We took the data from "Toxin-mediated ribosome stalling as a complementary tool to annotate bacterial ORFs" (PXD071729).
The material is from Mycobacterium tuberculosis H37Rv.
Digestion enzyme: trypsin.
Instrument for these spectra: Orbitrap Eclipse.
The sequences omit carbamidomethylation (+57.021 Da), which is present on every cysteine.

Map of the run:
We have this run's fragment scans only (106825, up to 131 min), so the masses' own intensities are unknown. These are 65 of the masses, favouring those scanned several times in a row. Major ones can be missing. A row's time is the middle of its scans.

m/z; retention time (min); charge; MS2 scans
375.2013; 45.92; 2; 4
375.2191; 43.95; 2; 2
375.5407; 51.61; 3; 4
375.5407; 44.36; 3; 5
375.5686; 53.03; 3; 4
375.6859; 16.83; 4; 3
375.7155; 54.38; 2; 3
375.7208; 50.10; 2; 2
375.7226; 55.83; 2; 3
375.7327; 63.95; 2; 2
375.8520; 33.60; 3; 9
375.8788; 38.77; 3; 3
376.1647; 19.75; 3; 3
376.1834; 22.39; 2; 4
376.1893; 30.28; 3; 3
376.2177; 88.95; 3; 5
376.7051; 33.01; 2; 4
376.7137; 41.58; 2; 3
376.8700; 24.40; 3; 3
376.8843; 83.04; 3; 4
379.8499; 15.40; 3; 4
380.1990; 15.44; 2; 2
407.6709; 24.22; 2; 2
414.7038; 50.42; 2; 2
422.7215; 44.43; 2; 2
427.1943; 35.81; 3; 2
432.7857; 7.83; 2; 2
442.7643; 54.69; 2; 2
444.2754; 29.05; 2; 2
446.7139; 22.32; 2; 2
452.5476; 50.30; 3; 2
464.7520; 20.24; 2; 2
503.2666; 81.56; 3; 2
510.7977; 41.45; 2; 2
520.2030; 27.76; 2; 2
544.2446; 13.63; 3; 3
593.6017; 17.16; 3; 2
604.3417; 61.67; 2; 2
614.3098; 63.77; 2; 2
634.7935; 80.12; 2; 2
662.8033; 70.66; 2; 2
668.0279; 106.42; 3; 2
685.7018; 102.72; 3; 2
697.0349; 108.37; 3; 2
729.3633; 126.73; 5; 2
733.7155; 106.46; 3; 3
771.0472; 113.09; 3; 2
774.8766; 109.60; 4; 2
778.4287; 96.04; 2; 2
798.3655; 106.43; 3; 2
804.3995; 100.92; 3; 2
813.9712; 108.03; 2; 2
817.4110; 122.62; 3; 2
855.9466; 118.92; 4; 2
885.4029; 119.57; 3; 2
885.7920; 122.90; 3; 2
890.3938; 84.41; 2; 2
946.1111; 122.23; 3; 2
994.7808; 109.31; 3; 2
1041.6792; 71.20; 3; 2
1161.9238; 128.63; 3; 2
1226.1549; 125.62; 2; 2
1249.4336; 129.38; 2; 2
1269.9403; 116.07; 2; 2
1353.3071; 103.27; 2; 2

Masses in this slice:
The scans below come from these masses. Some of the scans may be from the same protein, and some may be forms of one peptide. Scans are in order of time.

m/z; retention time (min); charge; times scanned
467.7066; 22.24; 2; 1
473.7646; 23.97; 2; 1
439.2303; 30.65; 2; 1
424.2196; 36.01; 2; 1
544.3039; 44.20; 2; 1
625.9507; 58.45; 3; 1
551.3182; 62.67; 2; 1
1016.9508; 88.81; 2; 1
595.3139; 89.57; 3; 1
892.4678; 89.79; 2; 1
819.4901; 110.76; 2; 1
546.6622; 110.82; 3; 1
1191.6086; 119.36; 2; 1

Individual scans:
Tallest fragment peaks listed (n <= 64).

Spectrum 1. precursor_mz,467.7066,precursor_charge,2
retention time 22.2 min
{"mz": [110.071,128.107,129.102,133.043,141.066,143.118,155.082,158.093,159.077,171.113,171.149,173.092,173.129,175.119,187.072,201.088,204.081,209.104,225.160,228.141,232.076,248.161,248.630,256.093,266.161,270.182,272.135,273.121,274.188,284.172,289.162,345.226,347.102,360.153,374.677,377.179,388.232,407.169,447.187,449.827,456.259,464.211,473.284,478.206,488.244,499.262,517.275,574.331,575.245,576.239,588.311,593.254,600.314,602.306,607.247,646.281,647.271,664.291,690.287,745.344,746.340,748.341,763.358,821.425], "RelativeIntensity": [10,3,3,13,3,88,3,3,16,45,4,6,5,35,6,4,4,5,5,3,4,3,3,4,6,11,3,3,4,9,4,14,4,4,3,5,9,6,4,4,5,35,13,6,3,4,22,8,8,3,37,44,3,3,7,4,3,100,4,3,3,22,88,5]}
Candidate peptides:
1. DACAEVNR (firm)
From: Molybdopterin molybdenumtransferase 1 (moeA1, P9WJQ7)
Annotation: 588.311 -> y5 | 175.119 -> y1 | 517.275 -> y4 | 748.341 -> y6 | 159.077 -> a2 | 133.043 -> imm. C(cam) | 388.232 -> y3 | 187.072 -> b2 | 347.102 -> b3 | 289.162 -> y2 | 499.262 -> y4-H2O | 374.677 -> y6++ | 272.135 -> y2-NH3 | 158.093 -> y1-NH3
Probable second peptide in the scan: AVVAESSDR [z=2] - 171.113 -> b2 | 270.182 -> b3 | 377.179 -> y3 | 464.211 -> y4 | 593.254 -> y5 | 664.291 -> y6 | 763.358 -> y7

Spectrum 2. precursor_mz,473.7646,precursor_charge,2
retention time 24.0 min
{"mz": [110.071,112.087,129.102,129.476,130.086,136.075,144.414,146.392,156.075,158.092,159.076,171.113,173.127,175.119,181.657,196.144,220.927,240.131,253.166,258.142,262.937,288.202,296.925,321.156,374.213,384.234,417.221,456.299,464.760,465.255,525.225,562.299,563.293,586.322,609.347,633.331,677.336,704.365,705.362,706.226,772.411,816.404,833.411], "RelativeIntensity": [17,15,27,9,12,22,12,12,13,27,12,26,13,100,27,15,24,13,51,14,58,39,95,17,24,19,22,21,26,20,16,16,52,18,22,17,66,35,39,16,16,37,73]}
Candidate peptides:
1. IRNPQYR (good)
From: Small ribosomal subunit protein bS16 (rpsP, P9WH53)
Annotation: 175.119 -> y1 | 677.336 -> y5 | 563.293 -> y4 | 253.166 -> b2-NH3 | 816.404 -> y6-NH3 | 158.092 -> y1-NH3 | 464.760 -> precursor-H2O++ | 136.075 -> imm. Y | 609.347 -> b5 | 417.221 -> y6++ | 465.255 -> precursor-NH3++ | 384.234 -> b3 | 321.156 -> y2-NH3 | 772.411 -> b6 | 112.087 -> imm. R-NH3

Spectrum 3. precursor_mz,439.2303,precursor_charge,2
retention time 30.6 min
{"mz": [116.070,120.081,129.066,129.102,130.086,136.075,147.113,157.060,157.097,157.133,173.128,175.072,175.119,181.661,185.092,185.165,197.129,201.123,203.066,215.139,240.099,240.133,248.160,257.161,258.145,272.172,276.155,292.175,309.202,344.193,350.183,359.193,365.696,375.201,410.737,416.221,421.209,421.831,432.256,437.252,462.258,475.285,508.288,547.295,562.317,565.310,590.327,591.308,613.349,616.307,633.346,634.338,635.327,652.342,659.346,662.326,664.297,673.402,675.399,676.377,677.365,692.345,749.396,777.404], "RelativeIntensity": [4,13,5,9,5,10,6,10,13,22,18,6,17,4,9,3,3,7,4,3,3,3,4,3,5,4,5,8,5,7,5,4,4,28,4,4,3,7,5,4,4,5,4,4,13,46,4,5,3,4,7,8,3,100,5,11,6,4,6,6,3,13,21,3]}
Candidate peptides:
1. GAPSGAYVR (firm)
From: Molybdopterin molybdenumtransferase 1 (moeA1, P9WJQ7)
Annotation: 652.342 -> y6 | 565.310 -> y5 | 375.201 -> y7++ | 749.396 -> y7 | 175.119 -> y1 | 157.097 -> int PS-CO | 136.075 -> imm. Y | 185.092 -> int PS | 634.338 -> y6-H2O | 129.066 -> b2 | 437.252 -> y3 | 508.288 -> y4 | 257.161 -> y2-NH3

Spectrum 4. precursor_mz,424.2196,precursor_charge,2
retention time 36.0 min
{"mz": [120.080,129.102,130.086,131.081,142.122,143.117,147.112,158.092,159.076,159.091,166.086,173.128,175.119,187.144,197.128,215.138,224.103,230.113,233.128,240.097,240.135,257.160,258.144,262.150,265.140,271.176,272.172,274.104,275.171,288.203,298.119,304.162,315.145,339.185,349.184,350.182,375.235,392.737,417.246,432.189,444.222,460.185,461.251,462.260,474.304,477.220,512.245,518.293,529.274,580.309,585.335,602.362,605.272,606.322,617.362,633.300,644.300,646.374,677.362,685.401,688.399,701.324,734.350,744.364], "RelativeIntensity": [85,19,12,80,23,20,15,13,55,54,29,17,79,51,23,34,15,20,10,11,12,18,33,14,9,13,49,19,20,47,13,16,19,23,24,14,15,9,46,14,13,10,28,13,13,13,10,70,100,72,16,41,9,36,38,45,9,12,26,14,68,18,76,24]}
Candidate peptides:
1. ITGDWQK (firm)
From: Small ribosomal subunit protein bS16 (rpsP, P9WH53)
Annotation: 734.350 -> y6 | 159.091 -> imm. W | 187.144 -> a2 | 633.300 -> y5 | 215.138 -> b2 | 258.144 -> y2-NH3 | 461.251 -> y3 | 197.128 -> b2-H2O | 275.171 -> y2 | 274.104 -> int TGD | 129.102 -> y1-H2O | 257.160 -> y2-H2O | 701.324 -> b6 | 147.112 -> y1 | 444.222 -> y3-NH3 | 130.086 -> y1-NH3 | 460.185 -> int TGDW
Probable second peptide in the scan: SAAVTEIR [z=2] - 159.076 -> b2 | 175.119 -> y1 | 230.113 -> b3 | 288.203 -> y2 | 417.246 -> y3 | 518.293 -> y4 | 617.362 -> y5 | 688.399 -> y6

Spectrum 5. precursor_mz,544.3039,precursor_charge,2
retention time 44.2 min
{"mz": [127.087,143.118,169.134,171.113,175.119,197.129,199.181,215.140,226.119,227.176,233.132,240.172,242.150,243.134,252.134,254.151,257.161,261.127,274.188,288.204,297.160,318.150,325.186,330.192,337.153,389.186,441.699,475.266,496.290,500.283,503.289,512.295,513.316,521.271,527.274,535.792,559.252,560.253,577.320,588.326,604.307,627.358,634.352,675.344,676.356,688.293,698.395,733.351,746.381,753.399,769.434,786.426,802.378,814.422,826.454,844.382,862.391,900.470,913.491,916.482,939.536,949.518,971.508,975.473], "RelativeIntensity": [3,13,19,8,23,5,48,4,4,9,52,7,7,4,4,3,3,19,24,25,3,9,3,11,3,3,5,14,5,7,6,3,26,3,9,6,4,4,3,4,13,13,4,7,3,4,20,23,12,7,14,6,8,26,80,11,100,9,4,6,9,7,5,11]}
Candidate peptides:
1. VAFNRPEVR (firm)
From: 1,4-dihydroxy-2-naphthoyl-CoA synthase (menB, P9WNP5)
Annotation: 814.422 -> b7 | 274.188 -> y2 | 175.119 -> y1 | 143.118 -> a2 | 900.470 -> y7-NH3 | 171.113 -> b2 | 500.283 -> y4 | 753.399 -> y6-NH3 | 786.426 -> a7 | 535.792 -> precursor-NH3++ | 971.508 -> y8-NH3 | 588.326 -> b5 | 913.491 -> b8 | 257.161 -> y2-NH3
Probable second peptide in the scan: M[+15.9949]LGAANPQLR [z=2] - 261.127 -> b2 | 288.204 -> y2 | 318.150 -> b3 | 389.186 -> b4 | 513.316 -> y4 | 627.358 -> y5 | 698.395 -> y6 | 769.434 -> y7 | 826.454 -> y8 | 939.536 -> y9

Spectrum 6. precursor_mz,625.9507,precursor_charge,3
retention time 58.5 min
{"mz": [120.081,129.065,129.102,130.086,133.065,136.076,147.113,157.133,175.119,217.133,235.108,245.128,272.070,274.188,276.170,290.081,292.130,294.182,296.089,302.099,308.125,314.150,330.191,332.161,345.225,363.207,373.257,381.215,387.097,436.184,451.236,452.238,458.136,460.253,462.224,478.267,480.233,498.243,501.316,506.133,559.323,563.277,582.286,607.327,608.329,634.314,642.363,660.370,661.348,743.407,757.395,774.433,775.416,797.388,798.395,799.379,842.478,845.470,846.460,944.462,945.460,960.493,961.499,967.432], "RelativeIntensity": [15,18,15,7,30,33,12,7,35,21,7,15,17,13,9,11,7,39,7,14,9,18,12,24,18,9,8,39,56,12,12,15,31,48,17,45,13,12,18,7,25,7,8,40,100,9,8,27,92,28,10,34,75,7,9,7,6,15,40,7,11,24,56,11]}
Candidate peptides:
1. SGYQYASGDTADTVDVAR (good)
From: 1,4-dihydroxy-2-naphthoyl-CoA synthase (menB, P9WNP5)
Annotation: 460.253 -> y4 | 175.119 -> y1 | 136.076 -> imm. Y | 660.370 -> y6 | 559.323 -> y5 | 345.225 -> y3 | 436.184 -> b4 | 308.125 -> b3 | 642.363 -> y6-H2O

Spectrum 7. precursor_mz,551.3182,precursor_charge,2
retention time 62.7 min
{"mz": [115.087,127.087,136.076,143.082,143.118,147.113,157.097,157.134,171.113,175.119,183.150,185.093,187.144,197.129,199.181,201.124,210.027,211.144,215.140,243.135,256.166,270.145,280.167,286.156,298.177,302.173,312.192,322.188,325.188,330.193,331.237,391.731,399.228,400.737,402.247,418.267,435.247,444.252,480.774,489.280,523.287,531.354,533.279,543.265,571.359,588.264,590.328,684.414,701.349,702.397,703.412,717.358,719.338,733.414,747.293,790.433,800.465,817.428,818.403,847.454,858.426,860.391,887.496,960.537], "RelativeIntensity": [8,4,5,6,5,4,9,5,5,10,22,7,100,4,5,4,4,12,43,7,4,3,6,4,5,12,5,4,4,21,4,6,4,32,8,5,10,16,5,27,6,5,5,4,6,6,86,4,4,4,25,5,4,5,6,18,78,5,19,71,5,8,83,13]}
Candidate peptides:
1. TLSPITSVAGR (firm)
From: Molybdopterin molybdenumtransferase 1 (moeA1, P9WJQ7)
Annotation: 187.144 -> a2 | 590.328 -> y6 | 887.496 -> y9 | 800.465 -> y8 | 215.140 -> b2 | 400.737 -> y8++ | 489.280 -> y5 | 703.412 -> y7 | 183.150 -> int PI-CO | 444.252 -> y9++ | 211.144 -> int PI | 302.173 -> b3 | 175.119 -> y1 | 435.247 -> y9-H2O++ | 157.097 -> int SP-CO | 402.247 -> y4 | 185.093 -> int SP | 280.167 -> int LSP-H2O | 391.731 -> y8-H2O++ | 312.192 -> int PIT | 143.118 -> int VA-CO | 298.177 -> int LSP | 171.113 -> int VA | 201.124 -> int LS | 399.228 -> b4 | 286.156 -> y3-NH3 | 197.129 -> b2-H2O
Probable second peptide in the scan: AALGGSDISAIK [z=2] - 143.082 -> b2 | 147.113 -> y1 | 256.166 -> b3 | 331.237 -> y3 | 418.267 -> y4 | 531.354 -> y5 | 733.414 -> y7 | 790.433 -> y8 | 847.454 -> y9 | 960.537 -> y10

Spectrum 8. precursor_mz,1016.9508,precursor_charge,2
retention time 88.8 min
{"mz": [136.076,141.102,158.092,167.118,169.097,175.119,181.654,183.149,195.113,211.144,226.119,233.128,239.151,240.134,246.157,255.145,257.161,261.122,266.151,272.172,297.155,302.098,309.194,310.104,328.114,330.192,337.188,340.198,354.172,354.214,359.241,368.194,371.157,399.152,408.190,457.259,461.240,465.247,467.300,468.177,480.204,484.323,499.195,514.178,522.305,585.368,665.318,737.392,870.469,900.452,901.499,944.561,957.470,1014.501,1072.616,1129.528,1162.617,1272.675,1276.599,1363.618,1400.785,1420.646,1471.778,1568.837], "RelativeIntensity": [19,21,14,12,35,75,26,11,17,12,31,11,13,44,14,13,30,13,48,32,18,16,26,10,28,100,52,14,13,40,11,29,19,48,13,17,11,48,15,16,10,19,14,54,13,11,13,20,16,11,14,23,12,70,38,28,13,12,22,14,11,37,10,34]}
Candidate peptides:
1. [-17.0265]-QTDADVGSFDGGYGSAYLAR (firm)
From: 1,4-dihydroxy-2-naphthoyl-CoA synthase (menB, P9WNP5)
Annotation: 175.119 -> y1 | 1014.501 -> y10 | 514.178 -> b5 | 399.152 -> b4 | 1420.646 -> y14 | 1129.528 -> y11 | 328.114 -> b3 | 1276.599 -> y12 | 737.392 -> y7 | 371.157 -> a4 | 136.076 -> imm. Y | 302.098 -> int DAD | 1363.618 -> y13 | 158.092 -> y1-NH3 | 246.157 -> y2 | 522.305 -> y4 | 957.470 -> y9 | 900.452 -> y8 | 359.241 -> y3 | 310.104 -> b3-H2O

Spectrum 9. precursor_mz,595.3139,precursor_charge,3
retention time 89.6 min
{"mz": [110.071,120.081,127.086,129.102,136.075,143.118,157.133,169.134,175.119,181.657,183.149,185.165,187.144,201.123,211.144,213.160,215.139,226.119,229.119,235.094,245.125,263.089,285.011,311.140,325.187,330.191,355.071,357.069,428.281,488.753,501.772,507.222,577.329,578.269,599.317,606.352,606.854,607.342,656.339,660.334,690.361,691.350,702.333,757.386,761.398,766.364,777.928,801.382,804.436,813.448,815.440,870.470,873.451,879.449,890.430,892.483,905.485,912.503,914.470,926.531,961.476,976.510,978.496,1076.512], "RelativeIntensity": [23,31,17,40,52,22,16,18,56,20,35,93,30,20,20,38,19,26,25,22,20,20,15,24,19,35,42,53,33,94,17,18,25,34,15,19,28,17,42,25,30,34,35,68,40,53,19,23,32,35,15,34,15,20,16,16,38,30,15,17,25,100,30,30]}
Candidate peptides:
1. M[+15.9949]SPDVGVVLLTGNGPSPK (good)
From: 1,4-dihydroxy-2-naphthoyl-CoA synthase (menB, P9WNP5)
Annotation: 757.386 -> y8 | 656.339 -> y7 | 129.102 -> y1-H2O | 870.470 -> y9 | 801.382 -> b8 | 914.470 -> b9 | 599.317 -> y6
Probable second peptide in the scan: VLATLLACAEK [z=2] - 213.160 -> b2 | 507.222 -> y4 | 691.350 -> y6 | 804.436 -> y7 | 905.485 -> y8 | 976.510 -> y9

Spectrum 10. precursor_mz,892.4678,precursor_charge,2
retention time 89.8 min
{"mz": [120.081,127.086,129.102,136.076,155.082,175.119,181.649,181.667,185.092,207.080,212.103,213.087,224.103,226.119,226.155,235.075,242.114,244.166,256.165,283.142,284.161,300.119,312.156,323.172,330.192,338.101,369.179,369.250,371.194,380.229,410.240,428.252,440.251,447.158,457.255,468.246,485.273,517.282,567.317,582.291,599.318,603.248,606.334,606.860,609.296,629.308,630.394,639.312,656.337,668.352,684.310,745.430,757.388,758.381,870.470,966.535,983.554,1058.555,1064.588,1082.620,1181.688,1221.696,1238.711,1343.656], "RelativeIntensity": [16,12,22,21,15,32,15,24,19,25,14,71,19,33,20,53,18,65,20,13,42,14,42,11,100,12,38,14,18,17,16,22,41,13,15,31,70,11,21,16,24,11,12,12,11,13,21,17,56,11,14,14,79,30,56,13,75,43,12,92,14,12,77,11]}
The same neutral mass as scan 9, in a different charge state and at about the same time. The peaks in common include that scan's y6, y7, y8 and y9.
Candidate peptides:
1. M[+15.9949]SPDVGVVLLTGNGPSPK (firm)
From: 1,4-dihydroxy-2-naphthoyl-CoA synthase (menB, P9WNP5)
Annotation: 1082.620 -> y11 | 757.388 -> y8 | 1238.711 -> y13 | 983.554 -> y10 | 213.087 -> int PD | 485.273 -> y5 | 244.166 -> y2 | 870.470 -> y9 | 656.337 -> y7 | 235.075 -> b2 | 312.156 -> int PDV | 369.179 -> int PDVG | 468.246 -> y5-NH3 | 207.080 -> a2 | 599.318 -> y6 | 428.252 -> y4 | 129.102 -> y1-H2O | 567.317 -> int PDVGVV | 256.165 -> int VGV | 226.155 -> y2-H2O | 185.092 -> int SP | 224.103 -> int GPS-H2O | 242.114 -> int GPS | 371.194 -> int DVGV | 639.312 -> y7-NH3 | 582.291 -> y6-NH3 | 410.240 -> y4-H2O | 155.082 -> int GP | 1181.688 -> y12 | 300.119 -> int SPD | 684.310 -> b7-H2O | 369.250 -> int GVVL | 447.158 -> b4 | 966.535 -> y10-NH3 | 1221.696 -> y13-NH3 | 127.086 -> int GP-CO | 603.248 -> b6

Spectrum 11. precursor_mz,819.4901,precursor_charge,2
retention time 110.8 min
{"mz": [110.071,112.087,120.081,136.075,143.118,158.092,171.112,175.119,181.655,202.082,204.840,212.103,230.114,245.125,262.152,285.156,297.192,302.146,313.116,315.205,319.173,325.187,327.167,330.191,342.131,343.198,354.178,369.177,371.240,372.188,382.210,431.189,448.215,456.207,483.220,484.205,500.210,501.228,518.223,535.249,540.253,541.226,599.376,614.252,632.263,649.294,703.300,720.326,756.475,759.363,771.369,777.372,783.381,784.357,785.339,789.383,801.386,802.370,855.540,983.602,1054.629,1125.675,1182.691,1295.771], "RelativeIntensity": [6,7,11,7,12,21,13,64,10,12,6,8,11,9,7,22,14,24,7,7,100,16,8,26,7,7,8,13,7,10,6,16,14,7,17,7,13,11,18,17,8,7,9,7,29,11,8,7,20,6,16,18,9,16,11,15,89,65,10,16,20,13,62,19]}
Candidate peptides:
1. AGTIIGAAQVGLLAAVGR (firm)
From: Molybdopterin molybdenumtransferase 1 (moeA1, P9WJQ7)
Annotation: 175.119 -> y1 | 1182.691 -> y13 | 285.156 -> int QVG | 158.092 -> y1-NH3 | 756.475 -> y8 | 1054.629 -> y11 | 1295.771 -> y14 | 983.602 -> y10 | 325.187 -> b4-H2O | 1125.675 -> y12 | 230.114 -> b3 | 855.540 -> y9 | 212.103 -> b3-H2O | 343.198 -> b4 | 112.087 -> imm. R-NH3 | 315.205 -> a4

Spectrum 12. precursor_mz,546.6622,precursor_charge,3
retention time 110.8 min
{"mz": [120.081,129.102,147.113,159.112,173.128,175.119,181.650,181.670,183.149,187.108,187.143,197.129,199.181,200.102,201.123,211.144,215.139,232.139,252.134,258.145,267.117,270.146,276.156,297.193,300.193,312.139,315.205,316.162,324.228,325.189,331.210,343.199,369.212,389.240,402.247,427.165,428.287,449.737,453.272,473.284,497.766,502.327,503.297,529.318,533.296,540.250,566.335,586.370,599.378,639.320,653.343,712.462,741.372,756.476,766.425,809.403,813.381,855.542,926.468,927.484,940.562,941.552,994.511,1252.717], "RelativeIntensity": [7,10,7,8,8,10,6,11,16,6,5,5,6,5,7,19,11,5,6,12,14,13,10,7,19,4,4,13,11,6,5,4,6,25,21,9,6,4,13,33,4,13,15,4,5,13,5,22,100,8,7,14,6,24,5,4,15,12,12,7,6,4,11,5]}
Same neutral mass as scan 11, in a different charge state and at about the same time. Shared peaks include scan 11's b4, y1, y8 and y9.
Candidate peptides:
1. AGTIIGAAQVGLLAAVGR (firm)
From: Molybdopterin molybdenumtransferase 1 (moeA1, P9WJQ7)
Annotation: 473.284 -> y5 | 756.476 -> y8 | 586.370 -> y6 | 402.247 -> y4 | 855.542 -> y9 | 175.119 -> y1 | 325.189 -> b4-H2O | 566.335 -> b7-H2O | 331.210 -> y3 | 232.139 -> y2 | 200.102 -> int GAA | 343.199 -> b4 | 315.205 -> a4

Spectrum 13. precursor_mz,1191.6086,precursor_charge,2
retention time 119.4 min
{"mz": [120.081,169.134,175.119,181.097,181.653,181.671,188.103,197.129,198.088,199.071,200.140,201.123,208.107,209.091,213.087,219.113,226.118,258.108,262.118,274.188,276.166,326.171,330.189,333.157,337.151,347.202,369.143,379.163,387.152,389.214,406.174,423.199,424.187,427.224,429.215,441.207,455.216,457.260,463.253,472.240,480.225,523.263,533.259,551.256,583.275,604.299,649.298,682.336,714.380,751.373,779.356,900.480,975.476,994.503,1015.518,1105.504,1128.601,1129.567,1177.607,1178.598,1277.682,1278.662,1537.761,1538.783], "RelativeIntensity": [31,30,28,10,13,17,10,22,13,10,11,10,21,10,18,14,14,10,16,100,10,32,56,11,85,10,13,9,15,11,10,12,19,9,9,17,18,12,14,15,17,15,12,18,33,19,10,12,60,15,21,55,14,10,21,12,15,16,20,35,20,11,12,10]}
Candidate peptides:
1. FAFNLLDDGLVGQQLFAGEATR (good)
From: 1,4-dihydroxy-2-naphthoyl-CoA synthase (menB, P9WNP5)
Annotation: 120.081 -> imm. F | 175.119 -> y1 | 1177.607 -> y11 | 604.299 -> y6 | 480.225 -> b4 | 751.373 -> y7 | 219.113 -> b2 | 533.259 -> y5 | 276.166 -> y2 | 347.202 -> y3
Probable second peptide in the scan: QPQSQPMPVEEQVVSIFLGTGGHLDSVPVEDVR [z=3] - 226.118 -> b2 | 274.188 -> y2 | 389.214 -> y3 | 441.207 -> b4 | 714.380 -> y6 | 900.480 -> y8 | 1537.761 -> y15

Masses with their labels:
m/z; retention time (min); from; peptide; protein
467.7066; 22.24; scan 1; DACAEVNR; moeA1
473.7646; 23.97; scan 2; IRNPQYR; rpsP
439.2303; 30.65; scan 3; GAPSGAYVR; moeA1
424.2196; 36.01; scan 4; ITGDWQK; rpsP
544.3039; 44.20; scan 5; VAFNRPEVR; menB
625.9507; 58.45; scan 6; SGYQYASGDTADTVDVAR; menB
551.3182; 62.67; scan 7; TLSPITSVAGR; moeA1
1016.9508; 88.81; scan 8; [-17.0265]-QTDADVGSFDGGYGSAYLAR; menB
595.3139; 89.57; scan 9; M[+15.9949]SPDVGVVLLTGNGPSPK; menB
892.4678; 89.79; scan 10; M[+15.9949]SPDVGVVLLTGNGPSPK; menB
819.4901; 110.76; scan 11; AGTIIGAAQVGLLAAVGR; moeA1
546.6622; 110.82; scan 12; AGTIIGAAQVGLLAAVGR; moeA1
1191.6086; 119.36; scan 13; FAFNLLDDGLVGQQLFAGEATR; menB

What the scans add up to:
- Scans 1, 3, 7, 11 and 12: 4 peptides of Molybdopterin molybdenumtransferase 1 (moeA1, P9WJQ7). These scans cover residues 142-150, 165-182, 228-235 and 349-359 of its 426 residues.
- Scans 2 and 4: 2 peptides of Small ribosomal subunit protein bS16 (rpsP, P9WH53). These scans cover residues 13-19 and 76-82 of its 162 residues.
- Scans 5, 6, 8, 9, 10 and 13: 5 peptides of 1,4-dihydroxy-2-naphthoyl-CoA synthase (menB, P9WNP5). These scans cover residues 50-58, 78-95, 113-130, 183-202 and 263-284 of its 314 residues.